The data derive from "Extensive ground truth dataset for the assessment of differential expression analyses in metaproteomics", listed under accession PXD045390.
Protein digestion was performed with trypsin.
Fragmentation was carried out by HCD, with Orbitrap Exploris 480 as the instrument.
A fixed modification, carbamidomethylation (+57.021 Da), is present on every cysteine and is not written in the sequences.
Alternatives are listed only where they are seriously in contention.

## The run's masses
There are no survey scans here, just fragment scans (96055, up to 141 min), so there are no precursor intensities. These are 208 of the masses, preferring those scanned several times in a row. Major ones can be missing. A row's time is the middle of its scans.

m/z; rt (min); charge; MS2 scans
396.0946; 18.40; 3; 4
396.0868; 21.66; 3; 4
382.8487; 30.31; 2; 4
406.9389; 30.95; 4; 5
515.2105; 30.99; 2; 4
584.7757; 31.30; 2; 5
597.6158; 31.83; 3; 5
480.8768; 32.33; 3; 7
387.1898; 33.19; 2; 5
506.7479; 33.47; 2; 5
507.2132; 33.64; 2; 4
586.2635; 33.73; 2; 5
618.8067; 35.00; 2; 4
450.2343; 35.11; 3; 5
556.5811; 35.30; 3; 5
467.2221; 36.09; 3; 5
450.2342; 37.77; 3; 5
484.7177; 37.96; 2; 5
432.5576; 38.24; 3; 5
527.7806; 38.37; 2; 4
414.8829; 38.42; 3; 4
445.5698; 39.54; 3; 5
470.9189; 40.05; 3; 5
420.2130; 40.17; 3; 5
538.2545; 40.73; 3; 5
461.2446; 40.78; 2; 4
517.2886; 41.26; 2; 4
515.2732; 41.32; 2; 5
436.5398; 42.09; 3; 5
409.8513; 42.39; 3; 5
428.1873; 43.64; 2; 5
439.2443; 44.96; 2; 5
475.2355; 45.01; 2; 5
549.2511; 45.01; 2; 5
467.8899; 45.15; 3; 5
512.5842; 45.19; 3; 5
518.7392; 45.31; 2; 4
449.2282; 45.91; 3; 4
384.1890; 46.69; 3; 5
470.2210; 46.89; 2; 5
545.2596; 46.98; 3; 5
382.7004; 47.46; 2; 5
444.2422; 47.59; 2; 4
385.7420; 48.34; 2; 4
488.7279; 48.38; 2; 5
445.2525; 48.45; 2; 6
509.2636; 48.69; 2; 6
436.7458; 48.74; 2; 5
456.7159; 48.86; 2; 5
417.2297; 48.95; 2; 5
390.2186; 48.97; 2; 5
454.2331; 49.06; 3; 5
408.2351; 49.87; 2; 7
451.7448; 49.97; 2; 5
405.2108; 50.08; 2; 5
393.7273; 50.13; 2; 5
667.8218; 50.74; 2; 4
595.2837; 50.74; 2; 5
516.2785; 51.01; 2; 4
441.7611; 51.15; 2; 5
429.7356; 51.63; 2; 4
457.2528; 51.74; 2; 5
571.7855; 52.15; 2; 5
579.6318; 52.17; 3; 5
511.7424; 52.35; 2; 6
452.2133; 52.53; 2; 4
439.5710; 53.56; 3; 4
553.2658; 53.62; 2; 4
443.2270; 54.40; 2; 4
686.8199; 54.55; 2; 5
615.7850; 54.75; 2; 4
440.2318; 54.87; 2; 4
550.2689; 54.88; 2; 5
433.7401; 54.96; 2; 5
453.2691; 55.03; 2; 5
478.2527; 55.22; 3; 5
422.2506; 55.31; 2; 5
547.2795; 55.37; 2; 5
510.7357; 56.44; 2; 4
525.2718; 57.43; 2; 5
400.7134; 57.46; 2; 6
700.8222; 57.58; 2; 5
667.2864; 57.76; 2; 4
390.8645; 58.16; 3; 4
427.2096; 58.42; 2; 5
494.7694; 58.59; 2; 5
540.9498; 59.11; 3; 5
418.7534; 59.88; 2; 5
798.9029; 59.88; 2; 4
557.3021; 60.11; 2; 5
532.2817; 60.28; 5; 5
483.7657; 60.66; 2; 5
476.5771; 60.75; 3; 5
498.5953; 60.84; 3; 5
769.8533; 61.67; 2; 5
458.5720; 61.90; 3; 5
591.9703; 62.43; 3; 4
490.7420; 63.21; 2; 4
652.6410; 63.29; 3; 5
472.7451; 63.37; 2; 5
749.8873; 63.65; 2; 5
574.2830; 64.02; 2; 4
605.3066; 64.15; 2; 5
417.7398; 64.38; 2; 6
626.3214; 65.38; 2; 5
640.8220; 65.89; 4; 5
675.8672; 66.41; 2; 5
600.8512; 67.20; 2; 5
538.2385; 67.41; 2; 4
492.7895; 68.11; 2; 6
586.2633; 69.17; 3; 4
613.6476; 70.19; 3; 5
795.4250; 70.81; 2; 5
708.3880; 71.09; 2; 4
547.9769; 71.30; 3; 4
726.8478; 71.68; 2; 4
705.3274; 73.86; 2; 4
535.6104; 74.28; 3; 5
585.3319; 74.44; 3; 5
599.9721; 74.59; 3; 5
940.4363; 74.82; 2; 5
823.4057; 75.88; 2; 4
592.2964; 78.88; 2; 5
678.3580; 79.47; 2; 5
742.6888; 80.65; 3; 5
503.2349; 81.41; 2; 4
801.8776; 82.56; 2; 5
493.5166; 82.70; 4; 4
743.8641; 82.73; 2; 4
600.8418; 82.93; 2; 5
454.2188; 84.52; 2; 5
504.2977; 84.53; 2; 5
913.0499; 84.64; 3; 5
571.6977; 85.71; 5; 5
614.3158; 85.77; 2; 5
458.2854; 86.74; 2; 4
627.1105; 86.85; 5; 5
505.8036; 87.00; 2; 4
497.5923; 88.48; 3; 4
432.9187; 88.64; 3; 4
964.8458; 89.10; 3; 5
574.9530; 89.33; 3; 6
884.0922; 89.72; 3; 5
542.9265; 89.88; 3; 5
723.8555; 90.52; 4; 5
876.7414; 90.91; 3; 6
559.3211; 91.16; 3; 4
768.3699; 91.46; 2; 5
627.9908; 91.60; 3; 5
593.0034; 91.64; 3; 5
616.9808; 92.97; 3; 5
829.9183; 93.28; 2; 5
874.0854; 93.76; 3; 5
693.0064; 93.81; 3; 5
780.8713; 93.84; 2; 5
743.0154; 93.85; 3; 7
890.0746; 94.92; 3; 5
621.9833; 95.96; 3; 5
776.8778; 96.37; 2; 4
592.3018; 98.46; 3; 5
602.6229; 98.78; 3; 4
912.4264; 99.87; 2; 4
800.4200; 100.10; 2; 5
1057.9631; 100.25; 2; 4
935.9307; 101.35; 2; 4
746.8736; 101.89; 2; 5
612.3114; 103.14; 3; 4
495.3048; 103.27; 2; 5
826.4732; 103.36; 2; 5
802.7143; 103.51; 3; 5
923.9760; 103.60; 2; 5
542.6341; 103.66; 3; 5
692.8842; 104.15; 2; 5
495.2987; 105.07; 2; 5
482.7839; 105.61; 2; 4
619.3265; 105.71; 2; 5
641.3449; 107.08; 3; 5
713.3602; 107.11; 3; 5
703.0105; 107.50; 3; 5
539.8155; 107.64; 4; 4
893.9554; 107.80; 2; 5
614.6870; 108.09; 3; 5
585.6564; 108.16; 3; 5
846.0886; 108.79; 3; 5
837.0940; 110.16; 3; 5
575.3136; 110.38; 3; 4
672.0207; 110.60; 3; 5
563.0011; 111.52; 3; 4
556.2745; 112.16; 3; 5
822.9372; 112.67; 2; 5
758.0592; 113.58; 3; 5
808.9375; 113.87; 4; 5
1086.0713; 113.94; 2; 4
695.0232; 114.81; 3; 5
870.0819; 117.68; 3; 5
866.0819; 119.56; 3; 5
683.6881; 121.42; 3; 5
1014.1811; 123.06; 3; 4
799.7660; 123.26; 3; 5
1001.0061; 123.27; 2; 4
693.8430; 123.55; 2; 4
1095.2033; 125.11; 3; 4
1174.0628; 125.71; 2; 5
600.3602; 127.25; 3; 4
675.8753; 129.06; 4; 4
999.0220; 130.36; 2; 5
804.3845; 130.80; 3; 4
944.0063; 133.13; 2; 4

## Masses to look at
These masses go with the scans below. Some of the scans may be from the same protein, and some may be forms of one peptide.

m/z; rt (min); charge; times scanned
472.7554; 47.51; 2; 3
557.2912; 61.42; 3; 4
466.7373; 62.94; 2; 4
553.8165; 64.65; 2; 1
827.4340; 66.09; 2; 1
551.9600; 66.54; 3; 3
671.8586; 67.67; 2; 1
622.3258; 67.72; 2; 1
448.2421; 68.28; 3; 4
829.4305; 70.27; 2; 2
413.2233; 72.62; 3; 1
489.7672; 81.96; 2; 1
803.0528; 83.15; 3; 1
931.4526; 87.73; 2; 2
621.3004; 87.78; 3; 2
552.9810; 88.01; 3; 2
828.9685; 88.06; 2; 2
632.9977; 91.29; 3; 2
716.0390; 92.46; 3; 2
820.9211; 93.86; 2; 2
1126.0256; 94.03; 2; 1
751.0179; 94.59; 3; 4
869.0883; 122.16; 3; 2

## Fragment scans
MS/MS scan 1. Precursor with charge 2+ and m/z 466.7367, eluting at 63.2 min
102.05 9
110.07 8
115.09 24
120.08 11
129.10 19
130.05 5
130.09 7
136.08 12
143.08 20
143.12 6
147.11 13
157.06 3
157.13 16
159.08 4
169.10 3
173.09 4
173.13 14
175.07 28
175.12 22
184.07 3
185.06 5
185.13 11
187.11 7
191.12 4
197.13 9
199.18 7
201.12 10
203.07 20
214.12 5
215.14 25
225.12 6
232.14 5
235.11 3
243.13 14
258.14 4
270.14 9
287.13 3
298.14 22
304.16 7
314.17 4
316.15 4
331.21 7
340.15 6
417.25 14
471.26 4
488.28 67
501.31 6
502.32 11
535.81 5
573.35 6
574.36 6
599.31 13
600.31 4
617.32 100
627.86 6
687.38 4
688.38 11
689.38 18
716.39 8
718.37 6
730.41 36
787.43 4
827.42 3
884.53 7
Ranking: {"DSLEALER": "99%"}
Interpreted peaks: 102.05 is imm. E | 157.13 is internal AL-28 | 173.13 is internal SL-28 | 175.07 is a2 | 175.12 is y1 | 185.06 is b2-18 | 185.13 is internal AL | 201.12 is internal SL | 203.07 is b2 | 215.14 is internal LE-28 | 225.12 is internal LE-18 | 243.13 is internal LE | 287.13 is y2-17 | 298.14 is b3-18 | 304.16 is y2 | 314.17 is internal LEA | 316.15 is b3 | 417.25 is y3 | 488.28 is y4 | 599.31 is y5-18 | 617.32 is y5 | 730.41 is y6

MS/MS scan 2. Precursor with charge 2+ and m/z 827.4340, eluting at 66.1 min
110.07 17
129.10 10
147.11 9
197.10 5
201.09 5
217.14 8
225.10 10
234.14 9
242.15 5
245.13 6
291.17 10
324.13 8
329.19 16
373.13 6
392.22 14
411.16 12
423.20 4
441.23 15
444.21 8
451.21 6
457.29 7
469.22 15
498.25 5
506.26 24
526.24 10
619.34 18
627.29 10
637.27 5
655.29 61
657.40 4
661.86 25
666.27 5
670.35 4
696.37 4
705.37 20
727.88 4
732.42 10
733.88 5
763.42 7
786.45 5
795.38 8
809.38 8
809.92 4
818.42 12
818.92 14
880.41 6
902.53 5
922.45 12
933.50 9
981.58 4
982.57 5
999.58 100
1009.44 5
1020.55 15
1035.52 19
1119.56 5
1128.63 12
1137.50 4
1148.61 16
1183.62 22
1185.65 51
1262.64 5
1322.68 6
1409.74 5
Ranking: {"MLSHGEPGLIINTGSK": "99%"}
Interpreted peaks: 110.07 is imm. H | 129.10 is y1-18 | 147.11 is y1 | 197.10 is internal SH-28 | 217.14 is a2 | 225.10 is internal SH | 234.14 is y2 | 245.13 is b2 | 291.17 is y3 | 324.13 is internal HGE | 392.22 is y4 | 411.16 is internal SHGE | 441.23 is a4 | 451.21 is b4-18 | 469.22 is b4 | 498.25 is a5 | 506.26 is y5 | 526.24 is b5 | 619.34 is y6 | 627.29 is a6 | 637.27 is b6-18 | 655.29 is b6 | 661.86 is y13^2 | 696.37 is y14-18^2 | 705.37 is y14^2 | 732.42 is y7 | 818.42 is parent-18^2 | 818.92 is parent-17^2 | 902.53 is y9 | 922.45 is b9 | 981.58 is y10-18 | 982.57 is y10-18 M+1 | 999.58 is y10 | 1035.52 is b10 | 1128.63 is y11 | 1148.61 is b11 | 1185.65 is y12 | 1262.64 is b12 | 1409.74 is y14

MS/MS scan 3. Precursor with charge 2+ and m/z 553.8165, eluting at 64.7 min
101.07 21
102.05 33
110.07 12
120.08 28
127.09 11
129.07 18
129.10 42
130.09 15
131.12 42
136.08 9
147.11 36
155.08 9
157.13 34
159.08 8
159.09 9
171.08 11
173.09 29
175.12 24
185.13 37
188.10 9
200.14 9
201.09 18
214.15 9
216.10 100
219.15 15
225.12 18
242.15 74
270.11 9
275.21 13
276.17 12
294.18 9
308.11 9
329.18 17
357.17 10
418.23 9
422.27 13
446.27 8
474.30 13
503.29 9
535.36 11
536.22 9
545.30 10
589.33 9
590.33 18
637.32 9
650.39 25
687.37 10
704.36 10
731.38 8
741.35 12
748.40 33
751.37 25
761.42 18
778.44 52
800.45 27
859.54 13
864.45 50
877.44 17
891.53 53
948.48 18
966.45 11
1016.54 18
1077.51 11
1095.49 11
Ranking: {"TNIQDIFKK": "99%"}
Interpreted peaks: 101.07 is imm. Q | 120.08 is imm. F | 129.10 is y1-18 | 130.09 is y1-17 | 147.11 is y1 | 188.10 is a2 | 216.10 is b2 | 275.21 is y2 | 329.18 is b3 | 357.17 is internal IQD | 422.27 is y3 | 446.27 is y7^2 | 503.29 is y8^2 | 535.36 is y4 | 545.30 is parent-17^2 | 650.39 is y5 | 761.42 is y6-17 | 778.44 is y6 | 891.53 is y7
Apparently also in the isolation window: AEQVHEFDDDSVLR [z=3] - 175.12 is y1 | 201.09 is b2 | 474.30 is y4 | 704.36 is y6 | 966.45 is y8 | 1095.49 is y9

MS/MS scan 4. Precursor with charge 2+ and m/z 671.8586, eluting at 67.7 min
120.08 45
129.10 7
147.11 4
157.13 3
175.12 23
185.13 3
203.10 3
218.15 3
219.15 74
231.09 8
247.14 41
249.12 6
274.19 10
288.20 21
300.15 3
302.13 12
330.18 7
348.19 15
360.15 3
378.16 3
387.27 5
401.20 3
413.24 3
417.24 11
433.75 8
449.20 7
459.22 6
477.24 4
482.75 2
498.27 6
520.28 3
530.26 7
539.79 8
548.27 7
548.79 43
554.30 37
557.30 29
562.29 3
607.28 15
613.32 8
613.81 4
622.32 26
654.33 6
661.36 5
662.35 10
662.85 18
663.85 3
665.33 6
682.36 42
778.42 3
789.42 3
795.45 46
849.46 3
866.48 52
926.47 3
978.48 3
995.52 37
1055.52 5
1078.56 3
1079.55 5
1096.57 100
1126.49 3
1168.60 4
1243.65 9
Ranking: {"VFTEALQHELR": "99%"}
Interpreted peaks: 120.08 is imm. F | 157.13 is internal AL-28 | 175.12 is y1 | 185.13 is internal AL | 219.15 is a2 | 247.14 is b2 | 249.12 is internal FT | 288.20 is y2 | 302.13 is internal TEA | 330.18 is b3-18 | 348.19 is b3 | 360.15 is internal FTE-18 | 378.16 is internal FTE | 417.24 is y3 | 433.75 is y7^2 | 459.22 is b4-18 | 477.24 is b4 | 498.27 is y8^2 | 520.28 is a5 | 530.26 is b5-18 | 539.79 is y9-18^2 | 548.27 is b5 | 548.79 is y9^2 | 554.30 is y4 | 613.32 is y10-18^2 | 613.81 is y10-17^2 | 622.32 is y10^2 | 661.36 is b6 | 662.85 is parent-18^2 | 665.33 is y5-17 | 682.36 is y5 | 778.42 is y6-17 | 789.42 is b7 | 795.45 is y6 | 849.46 is y7-17 | 866.48 is y7 | 926.47 is b8 | 995.52 is y8 | 1055.52 is b9 | 1078.56 is y9-18 | 1079.55 is y9-17 | 1096.57 is y9 | 1168.60 is b10 | 1243.65 is y10

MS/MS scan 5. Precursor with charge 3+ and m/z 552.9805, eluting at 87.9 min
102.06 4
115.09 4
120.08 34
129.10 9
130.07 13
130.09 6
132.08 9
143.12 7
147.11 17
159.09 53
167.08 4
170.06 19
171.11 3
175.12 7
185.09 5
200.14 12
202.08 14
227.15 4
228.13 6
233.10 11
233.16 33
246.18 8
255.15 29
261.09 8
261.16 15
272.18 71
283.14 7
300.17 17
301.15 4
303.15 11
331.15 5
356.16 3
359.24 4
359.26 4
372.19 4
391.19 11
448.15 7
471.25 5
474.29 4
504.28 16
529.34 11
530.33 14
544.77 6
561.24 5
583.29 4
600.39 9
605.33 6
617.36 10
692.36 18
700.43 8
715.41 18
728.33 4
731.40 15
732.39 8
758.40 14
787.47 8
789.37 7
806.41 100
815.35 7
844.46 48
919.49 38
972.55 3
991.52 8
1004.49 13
Ranking: {"SNVAVITGGASGIGLAAAK": "90%"}
Interpreted peaks: 129.10 is y1-18 | 130.09 is y1-17 | 147.11 is y1 | 202.08 is b2 | 301.15 is b3 | 372.19 is b4 | 471.25 is b5 | 530.33 is y6 | 700.43 is y8 | 787.47 is y9 | 972.55 is y12
Apparently also in the isolation window: WLNSMDIVK [z=2] - 246.18 is y2 | 300.17 is b2 | 474.29 is y4 | 605.33 is y5 | 692.36 is y6 | 806.41 is y7 | 919.49 is y8

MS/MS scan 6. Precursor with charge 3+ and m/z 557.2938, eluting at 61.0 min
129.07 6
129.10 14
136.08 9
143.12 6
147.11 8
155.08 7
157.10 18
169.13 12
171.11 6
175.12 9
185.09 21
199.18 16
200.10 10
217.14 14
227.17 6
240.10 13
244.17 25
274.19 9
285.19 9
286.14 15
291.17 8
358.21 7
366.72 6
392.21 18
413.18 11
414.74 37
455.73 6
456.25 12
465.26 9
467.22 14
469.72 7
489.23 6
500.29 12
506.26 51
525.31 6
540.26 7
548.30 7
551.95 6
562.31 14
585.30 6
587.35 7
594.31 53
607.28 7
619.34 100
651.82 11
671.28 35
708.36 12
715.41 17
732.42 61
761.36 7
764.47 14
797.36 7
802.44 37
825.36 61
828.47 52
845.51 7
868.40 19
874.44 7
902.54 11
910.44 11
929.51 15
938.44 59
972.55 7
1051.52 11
Relative to scan 2, this peptide measures about 16.01 Da heavier. The peaks in common include scan 2's y1, y3, y4, y5, y6, y7 and y9. Shifted by that mass: that scan's b6 to 671.28, b9 to 938.44, b10 to 1051.52.
Ranking: {"M(ox)LSHGEPGLIINTGSK": "99%"}
Interpreted peaks: 129.10 is y1-18 | 143.12 is internal GL-28 | 147.11 is y1 | 155.08 is internal PG | 171.11 is internal GL | 199.18 is internal LI-28 | 227.17 is internal LI | 291.17 is y3 | 366.72 is y7^2 | 392.21 is y4 | 413.18 is b8^2 | 469.72 is b9^2 | 489.23 is y5-17 | 500.29 is y10^2 | 506.26 is y5 | 607.28 is b6-64 | 619.34 is y6 | 671.28 is b6 | 732.42 is y7 | 761.36 is b8-64 | 797.36 is a8 | 825.36 is b8 | 845.51 is y8 | 874.44 is b9-64 | 902.54 is y9 | 910.44 is a9 | 938.44 is b9 | 1051.52 is b10

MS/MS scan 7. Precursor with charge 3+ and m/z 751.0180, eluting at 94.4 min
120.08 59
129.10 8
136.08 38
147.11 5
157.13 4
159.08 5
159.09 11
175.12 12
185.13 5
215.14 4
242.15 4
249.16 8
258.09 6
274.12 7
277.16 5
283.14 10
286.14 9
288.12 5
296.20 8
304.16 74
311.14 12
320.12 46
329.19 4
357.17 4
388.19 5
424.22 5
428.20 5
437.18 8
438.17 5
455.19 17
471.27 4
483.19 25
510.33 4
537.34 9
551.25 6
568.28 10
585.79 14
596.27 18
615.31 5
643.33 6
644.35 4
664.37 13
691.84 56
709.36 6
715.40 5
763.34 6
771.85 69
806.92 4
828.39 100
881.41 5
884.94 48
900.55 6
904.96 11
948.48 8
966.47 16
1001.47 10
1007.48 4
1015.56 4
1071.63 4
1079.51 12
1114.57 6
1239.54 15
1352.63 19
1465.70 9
Ranking: {"GDFYILCPDNDVARPVDER": "99%"}
Interpreted peaks: 120.08 is imm. F | 136.08 is imm. Y | 175.12 is y1 | 249.16 is internal YI-28 | 258.09 is internal CP | 274.12 is internal LC | 277.16 is internal YI | 283.14 is internal FY-28 | 286.14 is internal DVA | 304.16 is y2 | 311.14 is internal FY | 320.12 is b3 | 424.22 is internal FYI | 455.19 is a4 | 471.27 is y8^2 | 483.19 is b4 | 568.28 is a5 | 585.79 is y10^2 | 596.27 is b5 | 615.31 is y5 | 691.84 is y12^2 | 763.34 is y13-17^2 | 771.85 is y13^2 | 828.39 is y14^2 | 884.94 is y15^2 | 966.47 is y16^2

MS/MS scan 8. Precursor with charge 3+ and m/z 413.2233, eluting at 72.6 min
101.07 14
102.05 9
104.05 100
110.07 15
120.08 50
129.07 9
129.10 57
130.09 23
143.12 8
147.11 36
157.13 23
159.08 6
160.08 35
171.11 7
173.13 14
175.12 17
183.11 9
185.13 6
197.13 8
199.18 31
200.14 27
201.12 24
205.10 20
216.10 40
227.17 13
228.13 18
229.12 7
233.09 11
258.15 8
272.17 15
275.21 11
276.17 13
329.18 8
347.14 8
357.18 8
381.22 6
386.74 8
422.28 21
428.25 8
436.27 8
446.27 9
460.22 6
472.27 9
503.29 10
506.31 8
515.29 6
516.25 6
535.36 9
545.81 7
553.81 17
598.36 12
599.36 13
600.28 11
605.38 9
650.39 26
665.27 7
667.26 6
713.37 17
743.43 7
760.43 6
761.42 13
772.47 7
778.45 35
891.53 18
Relative to scan 3, the neutral mass is about 131.03 Da heavier. The peaks in common include that scan's y2, y3, y4, y5, y6, y7, y7^2 and y8^2. Moved by the same mass: that scan's b2 to 347.14 (b3 here), b3 to 460.22 (b4 here).
Ranking: {"MTNIQDIFKK": "99%"}
Interpreted peaks: 101.07 is imm. Q | 104.05 is imm. M | 120.08 is imm. F | 129.10 is y1-18 | 130.09 is y1-17 | 147.11 is y1 | 200.14 is internal NI-28 | 201.12 is internal DI-28 | 205.10 is a2 | 216.10 is internal TN | 228.13 is internal NI | 229.12 is internal DI | 233.09 is b2 | 275.21 is y2 | 276.17 is internal FK | 329.18 is internal TNI | 347.14 is b3 | 357.18 is internal IQD | 381.22 is y6-17^2 | 422.28 is y3 | 446.27 is y7^2 | 460.22 is b4 | 503.29 is y8^2 | 535.36 is y4 | 553.81 is y9^2 | 650.39 is y5 | 760.43 is y6-18 | 761.42 is y6-17 | 778.45 is y6 | 891.53 is y7

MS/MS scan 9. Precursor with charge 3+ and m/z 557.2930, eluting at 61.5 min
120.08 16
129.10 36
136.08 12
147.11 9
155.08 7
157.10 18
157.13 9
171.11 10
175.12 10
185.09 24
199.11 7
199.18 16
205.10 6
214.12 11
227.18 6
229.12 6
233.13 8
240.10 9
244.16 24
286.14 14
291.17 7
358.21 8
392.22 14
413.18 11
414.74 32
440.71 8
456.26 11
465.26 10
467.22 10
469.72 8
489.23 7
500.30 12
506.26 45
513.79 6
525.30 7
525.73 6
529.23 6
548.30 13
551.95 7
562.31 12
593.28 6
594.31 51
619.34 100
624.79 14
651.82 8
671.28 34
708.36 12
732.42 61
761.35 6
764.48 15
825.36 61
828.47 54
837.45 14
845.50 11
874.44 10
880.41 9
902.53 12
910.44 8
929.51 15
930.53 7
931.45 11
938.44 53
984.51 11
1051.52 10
The same precursor as scan 6 and at about the same time. The peaks in common include scan 6's y1, y3, y4, y5, y6, y7, y9 and y10^2.
Ranking: {"M(ox)LSHGEPGLIINTGSK": "99%"}
Interpreted peaks: 129.10 is y1-18 | 147.11 is y1 | 155.08 is internal PG | 171.11 is internal GL | 199.18 is internal LI-28 | 227.18 is internal LI | 233.13 is a2 | 291.17 is y3 | 392.22 is y4 | 413.18 is b8^2 | 469.72 is b9^2 | 489.23 is y5-17 | 500.30 is y10^2 | 506.26 is y5 | 619.34 is y6 | 671.28 is b6 | 732.42 is y7 | 825.36 is b8 | 874.44 is b9-64 | 902.53 is y9 | 910.44 is a9 | 938.44 is b9 | 1051.52 is b10

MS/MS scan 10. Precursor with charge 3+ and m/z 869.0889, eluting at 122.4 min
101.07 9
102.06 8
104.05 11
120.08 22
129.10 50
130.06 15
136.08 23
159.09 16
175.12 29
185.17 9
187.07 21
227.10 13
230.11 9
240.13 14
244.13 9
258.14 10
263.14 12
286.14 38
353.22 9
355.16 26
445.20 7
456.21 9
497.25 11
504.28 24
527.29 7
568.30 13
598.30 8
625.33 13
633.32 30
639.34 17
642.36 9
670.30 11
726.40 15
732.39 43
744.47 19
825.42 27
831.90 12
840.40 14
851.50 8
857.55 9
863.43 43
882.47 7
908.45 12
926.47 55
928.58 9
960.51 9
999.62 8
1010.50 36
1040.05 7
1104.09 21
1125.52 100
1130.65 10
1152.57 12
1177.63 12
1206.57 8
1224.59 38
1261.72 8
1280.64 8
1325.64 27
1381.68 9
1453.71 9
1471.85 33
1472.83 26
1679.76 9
Ranking: {"AEKPAAAWTPEQTVDFMVESLER": "99%"}
Interpreted peaks: 101.07 is imm. Q | 102.06 is imm. E | 104.05 is imm. M | 120.08 is imm. F | 159.09 is imm. W | 175.12 is y1 | 227.10 is internal PE | 230.11 is internal QT | 240.13 is b5-18^2 | 244.13 is y4-17^2 | 258.14 is internal EK | 355.16 is internal PEQ | 456.21 is internal TPEQ | 504.28 is y4 | 568.30 is b6 | 633.32 is y5 | 639.34 is b7 | 670.30 is internal PEQTVD | 732.39 is y6 | 825.42 is b8 | 831.90 is y14-17^2 | 840.40 is y14^2 | 863.43 is y7 | 926.47 is b9 | 1010.50 is y8 | 1125.52 is y9 | 1152.57 is b11 | 1206.57 is y10-18 | 1224.59 is y10 | 1280.64 is b12 | 1325.64 is y11 | 1381.68 is b13 | 1453.71 is y12

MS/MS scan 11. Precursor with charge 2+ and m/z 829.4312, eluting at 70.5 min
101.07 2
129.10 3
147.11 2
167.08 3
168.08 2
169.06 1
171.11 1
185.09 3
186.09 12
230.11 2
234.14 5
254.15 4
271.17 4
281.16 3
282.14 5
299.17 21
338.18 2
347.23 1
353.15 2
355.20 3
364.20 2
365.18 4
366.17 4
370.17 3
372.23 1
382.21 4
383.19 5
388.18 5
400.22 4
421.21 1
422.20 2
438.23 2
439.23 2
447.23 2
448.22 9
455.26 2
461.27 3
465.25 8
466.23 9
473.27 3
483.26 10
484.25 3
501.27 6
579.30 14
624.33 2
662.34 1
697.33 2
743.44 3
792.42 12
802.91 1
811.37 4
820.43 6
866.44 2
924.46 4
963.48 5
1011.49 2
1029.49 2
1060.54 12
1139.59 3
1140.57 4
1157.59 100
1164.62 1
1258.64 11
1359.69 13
Ranking: {"QGITTPPGNPAYNISK": "99%"}
Interpreted peaks: 101.07 is a1 | 129.10 is y1-18 | 147.11 is y1 | 168.08 is b2-18 | 169.06 is b2-17 | 171.11 is internal GI | 186.09 is b2 | 234.14 is y2 | 271.17 is a3 | 281.16 is b3-18 | 282.14 is b3-17 | 299.17 is b3 | 347.23 is y3 | 366.17 is internal PPGN | 372.23 is a4 | 382.21 is b4-18 | 383.19 is b4-17 | 400.22 is b4 | 461.27 is y4 | 473.27 is a5 | 483.26 is b5-18 | 501.27 is b5 | 579.30 is y11^2 | 624.33 is y5 | 792.42 is y7 | 820.43 is parent-18^2 | 866.44 is b9 | 1060.54 is y10 | 1139.59 is y11-18 | 1140.57 is y11-17 | 1157.59 is y11 | 1258.64 is y12 | 1359.69 is y13

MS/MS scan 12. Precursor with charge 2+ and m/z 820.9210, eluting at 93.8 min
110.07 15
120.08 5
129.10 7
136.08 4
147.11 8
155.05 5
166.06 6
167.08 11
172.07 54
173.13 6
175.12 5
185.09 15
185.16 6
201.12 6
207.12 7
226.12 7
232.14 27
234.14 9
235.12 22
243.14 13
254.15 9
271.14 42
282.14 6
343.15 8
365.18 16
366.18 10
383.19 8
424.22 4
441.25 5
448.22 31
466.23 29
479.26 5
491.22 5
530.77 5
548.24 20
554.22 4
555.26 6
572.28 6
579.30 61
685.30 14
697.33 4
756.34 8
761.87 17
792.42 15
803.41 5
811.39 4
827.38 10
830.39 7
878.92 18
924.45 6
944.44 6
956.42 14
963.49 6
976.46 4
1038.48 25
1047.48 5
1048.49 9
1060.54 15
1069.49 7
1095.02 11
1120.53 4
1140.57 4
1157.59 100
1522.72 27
Against scan 11, the neutral mass is about 17.02 Da lighter. Recurring here: scan 11's y1, y2, y7, y10, y11 and y11^2. Moved by the same mass: that scan's b3 to 282.14, b4 to 383.19.
Ranking: {"(pyro)-QGITTPPGNPAYNISK": "99%"}
Interpreted peaks: 129.10 is y1-18 | 136.08 is imm. Y | 147.11 is y1 | 234.14 is y2 | 254.15 is a3 | 282.14 is b3 | 365.18 is b4-18 | 366.18 is internal PPGN | 383.19 is b4 | 466.23 is b5-18 | 530.77 is y10^2 | 579.30 is y11^2 | 792.42 is y7 | 963.49 is y9 | 1060.54 is y10 | 1140.57 is y11-17 | 1157.59 is y11
Apparently also in the isolation window: GNVLGMMPHPENLIEAAHGGSDGR [z=3] - 172.07 is b2 | 175.12 is y1 | 232.14 is y2 | 271.14 is b3 | 441.25 is b5 | 491.22 is y5 | 548.24 is y6 | 572.28 is b6 | 685.30 is y7 | 756.34 is y8 | 827.38 is y9 | 956.42 is y10 | 1522.72 is y15

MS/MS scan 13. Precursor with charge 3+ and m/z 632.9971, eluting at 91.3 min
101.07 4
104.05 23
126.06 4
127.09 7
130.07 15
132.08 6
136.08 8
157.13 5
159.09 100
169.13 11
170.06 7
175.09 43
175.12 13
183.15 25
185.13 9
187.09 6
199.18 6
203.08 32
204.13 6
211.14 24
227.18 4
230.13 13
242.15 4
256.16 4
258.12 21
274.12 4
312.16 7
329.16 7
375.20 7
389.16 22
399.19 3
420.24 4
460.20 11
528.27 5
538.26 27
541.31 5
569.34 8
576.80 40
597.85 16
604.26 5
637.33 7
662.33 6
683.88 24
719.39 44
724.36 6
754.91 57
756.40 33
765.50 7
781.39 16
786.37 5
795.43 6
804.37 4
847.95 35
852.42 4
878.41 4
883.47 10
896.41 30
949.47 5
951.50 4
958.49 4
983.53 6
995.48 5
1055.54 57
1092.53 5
Ranking: {"MAWAAGDIIENRPPLSR": "99%"}
Interpreted peaks: 104.05 is imm. M | 159.09 is imm. W | 175.09 is a2 | 175.12 is y1 | 199.18 is internal II-28 | 203.08 is b2 | 227.18 is internal II | 230.13 is internal AW-28 | 258.12 is internal AW | 329.16 is internal AWA | 389.16 is b3 | 420.24 is y7^2 | 460.20 is b4 | 541.31 is y9^2 | 569.34 is y5 | 597.85 is y10^2 | 683.88 is y12^2 | 719.39 is y13^2 | 754.91 is y14^2 | 847.95 is y15^2 | 883.47 is y16^2 | 951.50 is y8-17
Apparently also in the isolation window: IPPYYDSLIGK [z=2] - 204.13 is y2 | 211.14 is b2 | 795.43 is y7 | 949.47 is b8 | 958.49 is y8 | 1055.54 is y9

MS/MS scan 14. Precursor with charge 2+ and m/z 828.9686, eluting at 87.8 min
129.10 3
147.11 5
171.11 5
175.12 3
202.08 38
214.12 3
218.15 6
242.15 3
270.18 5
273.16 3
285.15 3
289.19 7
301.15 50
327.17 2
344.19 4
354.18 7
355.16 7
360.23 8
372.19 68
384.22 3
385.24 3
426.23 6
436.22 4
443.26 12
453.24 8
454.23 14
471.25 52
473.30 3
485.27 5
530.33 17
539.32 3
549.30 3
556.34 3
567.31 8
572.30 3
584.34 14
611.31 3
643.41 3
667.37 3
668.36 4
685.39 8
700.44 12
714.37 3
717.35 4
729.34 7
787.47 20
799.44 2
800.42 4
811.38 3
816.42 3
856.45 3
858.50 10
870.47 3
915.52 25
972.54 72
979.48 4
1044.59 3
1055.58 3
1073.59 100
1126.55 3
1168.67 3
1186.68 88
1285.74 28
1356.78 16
Same neutral mass as scan 5, at another charge and at about the same time. Shared peaks include that scan's b3, b4, b5, y1, y6, y8, y9 and y12.
Ranking: {"SNVAVITGGASGIGLAAAK": "99%"}
Interpreted peaks: 129.10 is y1-18 | 147.11 is y1 | 171.11 is internal VA | 202.08 is b2 | 214.12 is internal NV | 218.15 is y2 | 242.15 is internal GLA | 270.18 is internal VAV | 273.16 is a3 | 285.15 is internal NVA | 289.19 is y3 | 301.15 is b3 | 344.19 is a4 | 354.18 is b4-18 | 355.16 is b4-17 | 360.23 is y4 | 372.19 is b4 | 384.22 is internal NVAV | 385.24 is internal AVIT | 443.26 is a5 | 453.24 is b5-18 | 454.23 is b5-17 | 471.25 is b5 | 473.30 is y5 | 530.33 is y6 | 556.34 is a6 | 567.31 is b6-17 | 584.34 is b6 | 643.41 is y7 | 667.37 is b7-18 | 668.36 is b7-17 | 685.39 is b7 | 700.44 is y8 | 787.47 is y9 | 799.44 is b9 | 858.50 is y10 | 870.47 is b10 | 915.52 is y11 | 972.54 is y12 | 1055.58 is y13-18 | 1073.59 is y13 | 1168.67 is y14-18 | 1186.68 is y14 | 1285.74 is y15 | 1356.78 is y16

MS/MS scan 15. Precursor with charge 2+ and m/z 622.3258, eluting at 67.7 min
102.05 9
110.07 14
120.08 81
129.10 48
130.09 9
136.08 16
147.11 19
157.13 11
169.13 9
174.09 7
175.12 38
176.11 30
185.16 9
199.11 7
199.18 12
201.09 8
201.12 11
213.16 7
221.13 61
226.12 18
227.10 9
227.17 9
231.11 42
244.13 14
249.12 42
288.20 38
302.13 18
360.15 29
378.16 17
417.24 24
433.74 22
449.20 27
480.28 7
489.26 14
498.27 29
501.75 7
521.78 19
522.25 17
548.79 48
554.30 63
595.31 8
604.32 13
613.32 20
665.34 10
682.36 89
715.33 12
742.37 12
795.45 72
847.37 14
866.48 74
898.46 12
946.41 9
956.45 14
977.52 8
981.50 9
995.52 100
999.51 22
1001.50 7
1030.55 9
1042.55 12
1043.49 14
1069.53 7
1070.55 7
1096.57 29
Relative to scan 4, this peptide measures about 99.07 Da lighter. Recurring here: scan 4's y5, y6, y7, y7^2, y8, y8^2, y9 and y9^2. Moved by the same mass: that scan's b3 to 249.12 (b2 here), b4 to 378.16 (b3 here), b5 to 449.20 (b4 here), b9 to 956.45 (b8 here), b10 to 1069.53 (b9 here).
Ranking: {"FTEALQHELR": "99%"}
Interpreted peaks: 102.05 is imm. E | 110.07 is imm. H | 120.08 is imm. F | 175.12 is y1 | 201.09 is internal EA | 221.13 is a2 | 231.11 is b2-18 | 249.12 is b2 | 288.20 is y2 | 302.13 is internal TEA | 360.15 is b3-18 | 378.16 is b3 | 417.24 is y3 | 433.74 is y7^2 | 449.20 is b4 | 489.26 is y8-18^2 | 498.27 is y8^2 | 548.79 is y9^2 | 554.30 is y4 | 613.32 is parent-18^2 | 665.34 is y5-17 | 682.36 is y5 | 795.45 is y6 | 866.48 is y7 | 956.45 is b8 | 977.52 is y8-18 | 995.52 is y8 | 1069.53 is b9 | 1096.57 is y9

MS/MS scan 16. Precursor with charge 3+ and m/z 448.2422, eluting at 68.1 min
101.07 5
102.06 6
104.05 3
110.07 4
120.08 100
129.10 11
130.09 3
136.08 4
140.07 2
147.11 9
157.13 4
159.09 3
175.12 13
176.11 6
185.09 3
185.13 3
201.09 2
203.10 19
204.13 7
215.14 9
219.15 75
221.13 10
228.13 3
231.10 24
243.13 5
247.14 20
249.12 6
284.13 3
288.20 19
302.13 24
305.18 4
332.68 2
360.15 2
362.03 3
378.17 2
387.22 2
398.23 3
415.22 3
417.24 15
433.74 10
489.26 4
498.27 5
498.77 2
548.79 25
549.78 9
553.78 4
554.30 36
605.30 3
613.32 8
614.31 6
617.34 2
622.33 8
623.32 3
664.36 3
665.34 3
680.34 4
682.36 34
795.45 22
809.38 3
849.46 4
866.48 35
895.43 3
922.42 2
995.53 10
The same neutral mass as scan 4, in a different charge state and at about the same time. Shared peaks include that scan's y5, y6, y7, y7^2, y8, y8^2, y9^2 and y10^2.
Ranking: {"VFTEALQHELR": "99%"}
Interpreted peaks: 101.07 is imm. Q | 102.06 is imm. E | 110.07 is imm. H | 120.08 is imm. F | 157.13 is internal AL-28 | 175.12 is y1 | 185.13 is internal AL | 201.09 is internal EA | 203.10 is internal TE-28 | 215.14 is internal EL-28 | 219.15 is a2 | 221.13 is internal FT-28 | 231.10 is internal TE | 243.13 is internal EL | 247.14 is b2 | 249.12 is internal FT | 284.13 is internal TEA-18 | 288.20 is y2 | 302.13 is internal TEA | 332.68 is y5-18^2 | 360.15 is internal FTE-18 | 378.17 is internal FTE | 398.23 is y6^2 | 415.22 is y10^3 | 417.24 is y3 | 433.74 is y7^2 | 489.26 is y8-18^2 | 498.27 is y8^2 | 548.79 is y9^2 | 554.30 is y4 | 613.32 is y10-18^2 | 622.33 is y10^2 | 665.34 is y5-17 | 682.36 is y5 | 795.45 is y6 | 849.46 is y7-17 | 866.48 is y7 | 995.53 is y8

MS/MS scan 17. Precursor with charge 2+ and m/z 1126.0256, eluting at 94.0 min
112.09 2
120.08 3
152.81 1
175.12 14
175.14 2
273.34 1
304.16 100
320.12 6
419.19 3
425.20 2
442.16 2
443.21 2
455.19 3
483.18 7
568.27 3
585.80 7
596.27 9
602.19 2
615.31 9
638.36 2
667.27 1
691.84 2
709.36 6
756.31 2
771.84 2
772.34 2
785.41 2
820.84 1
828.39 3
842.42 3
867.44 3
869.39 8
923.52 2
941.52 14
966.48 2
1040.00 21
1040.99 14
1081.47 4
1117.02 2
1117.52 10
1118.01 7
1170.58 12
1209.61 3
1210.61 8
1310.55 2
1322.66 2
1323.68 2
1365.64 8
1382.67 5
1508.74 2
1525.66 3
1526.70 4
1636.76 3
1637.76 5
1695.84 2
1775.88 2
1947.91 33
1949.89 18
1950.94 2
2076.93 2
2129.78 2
Same neutral mass as scan 7, at another charge and at about the same time. Recurring here: that scan's y1, y2, y5, y10^2, y12^2, y13^2, y14^2 and y16^2.
Ranking: {"GDFYILCPDNDVARPVDER": "99%"}
Interpreted peaks: 112.09 is imm. R-17 | 120.08 is imm. F | 175.12 is y1 | 304.16 is y2 | 320.12 is b3 | 419.19 is y3 | 442.16 is internal PDND | 455.19 is a4 | 483.18 is b4 | 568.27 is a5 | 585.80 is y10^2 | 596.27 is b5 | 615.31 is y5 | 691.84 is y12^2 | 709.36 is b6 | 771.84 is y13^2 | 772.34 is y13^2 M+1 | 828.39 is y14^2 | 869.39 is b7 | 923.52 is y8-18 | 941.52 is y8 | 966.48 is y16^2 | 1040.00 is y17^2 | 1081.47 is b9 | 1117.02 is parent-18^2 | 1117.52 is parent-17^2 | 1170.58 is y10 | 1310.55 is b11 | 1365.64 is y12-17 | 1382.67 is y12 | 1525.66 is y13-17 | 1636.76 is b14 | 1637.76 is y14-18 | 1947.91 is b17 | 2076.93 is b18

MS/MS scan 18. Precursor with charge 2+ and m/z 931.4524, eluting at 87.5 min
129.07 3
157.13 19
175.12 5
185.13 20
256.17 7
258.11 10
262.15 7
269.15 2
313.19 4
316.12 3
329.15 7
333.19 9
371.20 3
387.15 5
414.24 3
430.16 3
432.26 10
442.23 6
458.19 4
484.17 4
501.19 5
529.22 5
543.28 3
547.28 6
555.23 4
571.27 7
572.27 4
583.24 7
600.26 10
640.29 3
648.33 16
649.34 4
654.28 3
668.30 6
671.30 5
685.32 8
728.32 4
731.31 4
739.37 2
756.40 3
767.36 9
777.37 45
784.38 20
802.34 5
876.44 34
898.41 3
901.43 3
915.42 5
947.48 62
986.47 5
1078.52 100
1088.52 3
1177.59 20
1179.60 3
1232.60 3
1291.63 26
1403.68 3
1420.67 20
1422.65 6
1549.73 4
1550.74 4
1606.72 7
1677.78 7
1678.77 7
Ranking: {"AIAGEENVMAVETDVASR": "99%"}
Interpreted peaks: 129.07 is internal AG | 157.13 is a2 | 175.12 is y1 | 185.13 is b2 | 256.17 is b3 | 258.11 is internal AGE | 262.15 is y2 | 313.19 is b4 | 316.12 is internal GEE | 333.19 is y3 | 371.20 is internal IAGE | 387.15 is internal AGEE | 414.24 is a5 | 430.16 is internal GEEN | 432.26 is y4 | 442.23 is b5 | 543.28 is a6 | 547.28 is y5 | 571.27 is b6 | 648.33 is y6 | 685.32 is b7 | 767.36 is b8-17 | 777.37 is y7 | 784.38 is b8 | 876.44 is y8 | 915.42 is b9 | 947.48 is y9 | 986.47 is b10 | 1078.52 is y10 | 1177.59 is y11 | 1291.63 is y12 | 1420.67 is y13 | 1606.72 is y15 | 1677.78 is y16

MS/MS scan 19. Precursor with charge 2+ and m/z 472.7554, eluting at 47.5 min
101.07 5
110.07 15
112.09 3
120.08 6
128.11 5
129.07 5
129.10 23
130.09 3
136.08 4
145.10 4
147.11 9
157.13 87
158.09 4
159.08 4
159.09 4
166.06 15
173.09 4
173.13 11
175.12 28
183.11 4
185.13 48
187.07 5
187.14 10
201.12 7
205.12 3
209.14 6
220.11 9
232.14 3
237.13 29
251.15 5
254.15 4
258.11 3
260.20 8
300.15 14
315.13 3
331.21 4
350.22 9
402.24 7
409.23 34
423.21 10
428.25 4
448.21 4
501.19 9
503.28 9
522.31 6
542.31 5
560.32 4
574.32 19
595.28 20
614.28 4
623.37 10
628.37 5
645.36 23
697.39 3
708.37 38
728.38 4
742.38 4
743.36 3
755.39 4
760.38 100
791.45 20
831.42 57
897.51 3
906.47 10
Ranking: {"LADAANELK": "99%"}
Interpreted peaks: 129.10 is y1-18 | 130.09 is y1-17 | 147.11 is y1 | 157.13 is a2 | 159.08 is internal AD-28 | 185.13 is b2 | 187.07 is internal AD | 258.11 is internal ADA | 260.20 is y2 | 300.15 is b3 | 315.13 is internal ANE | 503.28 is y4 | 574.32 is y5 | 645.36 is y6 | 742.38 is y7-18 | 743.36 is y7-17 | 760.38 is y7 | 831.42 is y8
Apparently also in the isolation window: VTAIKDPATLPHR [z=3] - 175.12 is y1 | 201.12 is b2 | 409.23 is y3 | 522.31 is y4 | 623.37 is y5 | 628.37 is b6 | 791.45 is y7 | 906.47 is y8

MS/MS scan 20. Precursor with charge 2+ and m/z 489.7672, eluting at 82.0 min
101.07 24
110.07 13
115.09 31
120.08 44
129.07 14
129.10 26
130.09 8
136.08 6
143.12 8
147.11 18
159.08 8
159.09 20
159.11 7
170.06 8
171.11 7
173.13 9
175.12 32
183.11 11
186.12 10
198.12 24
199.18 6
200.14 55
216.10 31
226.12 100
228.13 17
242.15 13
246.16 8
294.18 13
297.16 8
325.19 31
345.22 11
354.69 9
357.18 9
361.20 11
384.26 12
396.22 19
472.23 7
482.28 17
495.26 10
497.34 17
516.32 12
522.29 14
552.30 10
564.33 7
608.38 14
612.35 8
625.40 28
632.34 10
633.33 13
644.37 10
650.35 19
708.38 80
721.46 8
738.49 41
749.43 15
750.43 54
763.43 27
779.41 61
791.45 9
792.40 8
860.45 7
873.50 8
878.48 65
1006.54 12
Compared with scan 3, this peptide measures about 128.10 Da lighter. Shared peaks include scan 3's b2 and y1. Shifted by that mass: that scan's y3 to 294.18 (y2 here), y5 to 522.29 (y4 here), y6 to 650.35 (y5 here), y7 to 763.43 (y6 here).
Ranking: {"TNIQDIFK": "99%"}
Interpreted peaks: 101.07 is imm. Q | 120.08 is imm. F | 129.10 is y1-18 | 130.09 is y1-17 | 147.11 is y1 | 216.10 is b2 | 294.18 is y2 | 522.29 is y4 | 632.34 is y5-18 | 633.33 is y5-17 | 650.35 is y5 | 763.43 is y6 | 860.45 is y7-17

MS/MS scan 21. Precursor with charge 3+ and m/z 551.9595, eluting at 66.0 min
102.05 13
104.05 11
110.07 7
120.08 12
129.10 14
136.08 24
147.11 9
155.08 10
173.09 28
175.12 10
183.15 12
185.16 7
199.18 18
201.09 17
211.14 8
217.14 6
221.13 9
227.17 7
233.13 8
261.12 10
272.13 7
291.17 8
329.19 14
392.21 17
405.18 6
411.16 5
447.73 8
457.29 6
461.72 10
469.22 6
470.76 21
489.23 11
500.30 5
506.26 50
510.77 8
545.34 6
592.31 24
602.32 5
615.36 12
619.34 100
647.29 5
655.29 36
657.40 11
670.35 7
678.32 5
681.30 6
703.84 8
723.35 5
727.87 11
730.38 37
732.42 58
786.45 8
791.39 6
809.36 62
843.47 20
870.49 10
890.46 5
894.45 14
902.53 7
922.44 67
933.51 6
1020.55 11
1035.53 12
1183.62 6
The same neutral mass as scan 2, at another charge and at about the same time. Recurring here: that scan's b10, y1, y3, y4, y5, y6, y7 and y9.
Ranking: {"MLSHGEPGLIINTGSK": "99%"}
Interpreted peaks: 102.05 is imm. E | 104.05 is imm. M | 110.07 is imm. H | 129.10 is y1-18 | 147.11 is y1 | 155.08 is internal PG | 199.18 is internal LI-28 | 217.14 is a2 | 227.17 is internal LI | 291.17 is y3 | 392.21 is y4 | 405.18 is b8^2 | 411.16 is internal SHGE | 461.72 is b9^2 | 469.22 is b4 | 489.23 is y5-17 | 500.30 is y10^2 | 506.26 is y5 | 602.32 is y6-17 | 619.34 is y6 | 655.29 is b6 | 732.42 is y7 | 809.36 is b8 | 894.45 is a9 | 902.53 is y9 | 922.44 is b9 | 1035.53 is b10
Apparently also in the isolation window: AEDGVYSFETVKPGR [z=3] - 175.12 is y1 | 201.09 is b2 | 329.19 is y3 | 457.29 is y4 | 786.45 is y7 | 933.51 is y8 | 1020.55 is y9

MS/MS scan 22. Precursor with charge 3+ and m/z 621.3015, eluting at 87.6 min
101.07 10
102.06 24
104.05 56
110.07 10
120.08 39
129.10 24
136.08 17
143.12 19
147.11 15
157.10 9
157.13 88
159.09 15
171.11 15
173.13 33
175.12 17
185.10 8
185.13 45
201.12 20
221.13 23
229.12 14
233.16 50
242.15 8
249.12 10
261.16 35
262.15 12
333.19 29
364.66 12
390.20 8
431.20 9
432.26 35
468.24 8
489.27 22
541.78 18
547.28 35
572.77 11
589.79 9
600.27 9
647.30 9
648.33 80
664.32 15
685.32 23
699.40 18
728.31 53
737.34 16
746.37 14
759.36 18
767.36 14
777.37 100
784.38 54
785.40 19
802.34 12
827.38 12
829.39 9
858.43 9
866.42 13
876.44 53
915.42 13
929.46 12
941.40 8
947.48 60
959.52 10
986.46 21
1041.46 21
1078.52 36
The same neutral mass as scan 18, in a different charge state and at about the same time. The peaks in common include that scan's y3, y4, y5, y6, y7, y8, y9 and y10.
Ranking: {"AIAGEENVMAVETDVASR": "99%"}
Interpreted peaks: 102.06 is imm. E | 104.05 is imm. M | 143.12 is internal AV-28 | 157.13 is a2 | 171.11 is internal AV | 175.12 is y1 | 185.13 is b2 | 201.12 is internal VE-28 | 229.12 is internal VE | 242.15 is internal IAG | 262.15 is y2 | 333.19 is y3 | 431.20 is internal MAVE | 432.26 is y4 | 547.28 is y5 | 648.33 is y6 | 685.32 is b7 | 759.36 is y7-18 | 767.36 is b8-17 | 777.37 is y7 | 784.38 is b8 | 858.43 is y8-18 | 876.44 is y8 | 915.42 is b9 | 947.48 is y9 | 986.46 is b10 | 1078.52 is y10

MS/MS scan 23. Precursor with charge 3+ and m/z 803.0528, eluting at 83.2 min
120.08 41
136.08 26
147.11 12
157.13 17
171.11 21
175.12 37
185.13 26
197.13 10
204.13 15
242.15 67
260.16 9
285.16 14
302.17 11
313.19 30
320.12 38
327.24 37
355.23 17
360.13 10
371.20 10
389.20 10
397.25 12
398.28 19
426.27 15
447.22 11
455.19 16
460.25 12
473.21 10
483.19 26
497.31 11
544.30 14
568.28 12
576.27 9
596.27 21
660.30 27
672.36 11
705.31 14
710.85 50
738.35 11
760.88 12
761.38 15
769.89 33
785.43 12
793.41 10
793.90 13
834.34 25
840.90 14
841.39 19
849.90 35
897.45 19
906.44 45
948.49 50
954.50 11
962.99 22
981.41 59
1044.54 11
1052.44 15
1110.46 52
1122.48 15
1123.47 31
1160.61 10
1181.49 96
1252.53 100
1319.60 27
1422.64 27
Compared with scan 17, this peptide measures about 156.10 Da heavier. Shared peaks include scan 17's b3, b4, b5 and y1. Shifted by that mass, divided by the ion's charge: scan 17's y12^2 to 769.89 (y13^2 here), y13^2 to 849.90 (y14^2 here), y14^2 to 906.44 (y15^2 here).
Ranking: {"GDFYILCPDNDVARPVDERR": "90%"}
Interpreted peaks: 120.08 is imm. F | 136.08 is imm. Y | 175.12 is y1 | 320.12 is b3 | 455.19 is a4 | 483.19 is b4 | 568.28 is a5 | 596.27 is b5 | 760.88 is y13-18^2 | 761.38 is y13-17^2 | 769.89 is y13^2 | 840.90 is y14-18^2 | 841.39 is y14-17^2 | 849.90 is y14^2 | 897.45 is y15-18^2 | 906.44 is y15^2 | 962.99 is y16^2
Apparently also in the isolation window: LAGLAAEFEEENEGK [z=2] - 147.11 is y1 | 185.13 is b2 | 204.13 is y2 | 242.15 is b3 | 355.23 is b4 | 426.27 is b5 | 447.22 is y4 | 497.31 is b6 | 834.34 is y7 | 981.41 is y8 | 1110.46 is y9 | 1181.49 is y10 | 1252.53 is y11 | 1422.64 is y13

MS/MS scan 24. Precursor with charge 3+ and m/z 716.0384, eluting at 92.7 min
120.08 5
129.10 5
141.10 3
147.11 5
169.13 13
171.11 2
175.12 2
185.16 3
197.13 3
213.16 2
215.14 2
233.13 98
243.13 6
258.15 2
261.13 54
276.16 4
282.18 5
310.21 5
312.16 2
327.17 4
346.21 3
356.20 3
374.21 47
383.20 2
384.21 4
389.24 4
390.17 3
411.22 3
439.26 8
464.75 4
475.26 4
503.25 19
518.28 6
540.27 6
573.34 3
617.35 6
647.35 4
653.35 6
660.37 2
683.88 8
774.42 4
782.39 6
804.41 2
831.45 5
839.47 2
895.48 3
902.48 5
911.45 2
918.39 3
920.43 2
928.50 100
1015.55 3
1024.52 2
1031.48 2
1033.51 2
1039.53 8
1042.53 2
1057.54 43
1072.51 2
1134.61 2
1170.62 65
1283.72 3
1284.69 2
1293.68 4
Ranking: no reliable match
Some peaks fit a peptide that may have been co-isolated: M(ox)ILEPDVVEIEK [z=2] - 147.11 is y1 | 261.13 is b2 | 276.16 is y2 | 374.21 is b3 | 389.24 is y3 | 503.25 is b4 | 518.28 is y4 | 617.35 is y5 | 831.45 is y7 | 928.50 is y8 | 1057.54 is y9 | 1170.62 is y10 | 1283.72 is y11

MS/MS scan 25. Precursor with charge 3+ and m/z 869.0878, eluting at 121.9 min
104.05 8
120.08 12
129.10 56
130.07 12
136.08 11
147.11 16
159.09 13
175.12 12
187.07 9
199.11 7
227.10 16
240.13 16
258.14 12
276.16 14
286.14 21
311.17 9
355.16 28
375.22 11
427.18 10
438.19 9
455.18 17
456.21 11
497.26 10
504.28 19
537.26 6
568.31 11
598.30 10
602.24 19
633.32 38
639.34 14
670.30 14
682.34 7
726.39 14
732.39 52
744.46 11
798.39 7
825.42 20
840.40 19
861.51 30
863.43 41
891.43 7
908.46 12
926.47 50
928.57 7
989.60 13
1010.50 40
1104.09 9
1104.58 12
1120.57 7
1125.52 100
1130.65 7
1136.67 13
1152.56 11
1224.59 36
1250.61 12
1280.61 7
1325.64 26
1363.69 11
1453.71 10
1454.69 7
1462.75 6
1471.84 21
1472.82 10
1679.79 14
The same precursor as scan 10 and at about the same time. The peaks in common include scan 10's y6, y7, y8, y9, y10, y11, y12 and y14^2.
Ranking: {"AEKPAAAWTPEQTVDFMVESLER": "99%"}
Interpreted peaks: 104.05 is imm. M | 120.08 is imm. F | 159.09 is imm. W | 175.12 is y1 | 199.11 is internal TP | 227.10 is internal PE | 240.13 is b5-18^2 | 258.14 is internal EK | 311.17 is b3-18 | 355.16 is internal PEQ | 456.21 is internal TPEQ | 504.28 is y4 | 568.31 is b6 | 598.30 is internal PAAAWT | 633.32 is y5 | 639.34 is b7 | 670.30 is internal PEQTVD | 682.34 is b13-18^2 | 732.39 is y6 | 798.39 is b15^2 | 825.42 is b8 | 840.40 is y14^2 | 863.43 is y7 | 908.46 is b9-18 | 926.47 is b9 | 1010.50 is y8 | 1125.52 is y9 | 1152.56 is b11 | 1224.59 is y10 | 1280.61 is b12 | 1325.64 is y11 | 1453.71 is y12 | 1679.79 is y14

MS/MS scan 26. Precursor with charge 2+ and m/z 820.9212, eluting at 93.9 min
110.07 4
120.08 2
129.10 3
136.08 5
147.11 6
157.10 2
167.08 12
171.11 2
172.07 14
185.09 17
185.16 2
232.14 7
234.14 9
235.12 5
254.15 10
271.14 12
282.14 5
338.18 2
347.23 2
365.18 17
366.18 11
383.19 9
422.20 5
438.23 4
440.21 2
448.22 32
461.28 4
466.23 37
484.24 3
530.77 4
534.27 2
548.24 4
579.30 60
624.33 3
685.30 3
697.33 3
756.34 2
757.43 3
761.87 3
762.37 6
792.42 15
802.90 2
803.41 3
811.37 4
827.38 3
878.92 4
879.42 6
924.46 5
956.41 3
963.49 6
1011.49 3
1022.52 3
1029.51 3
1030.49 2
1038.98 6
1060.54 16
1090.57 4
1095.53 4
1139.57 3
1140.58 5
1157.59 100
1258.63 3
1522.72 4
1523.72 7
Same precursor as scan 12 and at about the same time. Shared peaks include that scan's y1, y2, y7, y9, y10, y10^2, y11 and y11^2.
Ranking: {"(pyro)-QGITTPPGNPAYNISK": "99%"}
Interpreted peaks: 129.10 is y1-18 | 136.08 is imm. Y | 147.11 is y1 | 171.11 is internal GI | 234.14 is y2 | 254.15 is a3 | 282.14 is b3 | 347.23 is y3 | 365.18 is b4-18 | 366.18 is internal PPGN | 383.19 is b4 | 461.28 is y4 | 466.23 is b5-18 | 484.24 is b5 | 530.77 is y10^2 | 534.27 is internal PPGNPA | 579.30 is y11^2 | 624.33 is y5 | 792.42 is y7 | 963.49 is y9 | 1060.54 is y10 | 1139.57 is y11-18 | 1140.58 is y11-17 | 1157.59 is y11 | 1258.63 is y12
Apparently also in the isolation window: GNVLGMMPHPENLIEAAHGGSDGR [z=3] - 172.07 is b2 | 232.14 is y2 | 271.14 is b3 | 548.24 is y6 | 685.30 is y7 | 827.38 is y9 | 956.41 is y10 | 1522.72 is y15

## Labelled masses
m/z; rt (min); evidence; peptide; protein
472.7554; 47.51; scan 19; LADAANELK; Oxidoreductase (Q1MAN8)
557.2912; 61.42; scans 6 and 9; M(ox)LSHGEPGLIINTGSK; Oxidoreductase (Q1MAN8)
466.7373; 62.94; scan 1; DSLEALER; Oxidoreductase (Q1MAN8)
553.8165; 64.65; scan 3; TNIQDIFKK; Oxidoreductase (Q1MAN8)
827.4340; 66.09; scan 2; MLSHGEPGLIINTGSK; Oxidoreductase (Q1MAN8)
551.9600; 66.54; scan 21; MLSHGEPGLIINTGSK; Oxidoreductase (Q1MAN8)
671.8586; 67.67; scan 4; VFTEALQHELR; Oxidoreductase (Q1MAN8)
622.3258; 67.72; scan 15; FTEALQHELR; Oxidoreductase (Q1MAN8)
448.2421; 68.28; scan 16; VFTEALQHELR; Oxidoreductase (Q1MAN8)
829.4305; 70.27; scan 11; QGITTPPGNPAYNISK; Oxidoreductase (Q1MAN8)
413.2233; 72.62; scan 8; MTNIQDIFKK; Oxidoreductase (Q1MAN8)
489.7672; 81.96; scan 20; TNIQDIFK; Oxidoreductase (Q1MAN8)
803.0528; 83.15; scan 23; GDFYILCPDNDVARPVDERR; Oxidoreductase (Q1MAN8)
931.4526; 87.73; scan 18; AIAGEENVMAVETDVASR; Oxidoreductase (Q1MAN8)
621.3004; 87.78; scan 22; AIAGEENVMAVETDVASR; Oxidoreductase (Q1MAN8)
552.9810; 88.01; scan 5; SNVAVITGGASGIGLAAAK; Oxidoreductase (Q1MAN8)
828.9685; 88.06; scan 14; SNVAVITGGASGIGLAAAK; Oxidoreductase (Q1MAN8)
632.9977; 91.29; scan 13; MAWAAGDIIENRPPLSR; Oxidoreductase (Q1MAN8)
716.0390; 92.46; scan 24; not assigned; -
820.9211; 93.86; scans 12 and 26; (pyro)-QGITTPPGNPAYNISK; Oxidoreductase (Q1MAN8)
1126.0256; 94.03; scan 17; GDFYILCPDNDVARPVDER; Oxidoreductase (Q1MAN8)
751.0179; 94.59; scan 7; GDFYILCPDNDVARPVDER; Oxidoreductase (Q1MAN8)
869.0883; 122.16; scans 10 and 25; AEKPAAAWTPEQTVDFMVESLER; Oxidoreductase (Q1MAN8)

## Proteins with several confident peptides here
- Scans 1, 2, 3, 4, 5, 6, 7, 8, 9, 10, 11, 12, 13, 14, 15, 16, 17, 18, 19, 20, 21, 22, 23, 25 and 26: 15 peptides of Oxidoreductase (RL4516, Q1MAN8, Rhizobium johnstonii). These scans cover residues 1-29, 48-82, 135-166, 171-181 and 208-267 of its 283 residues.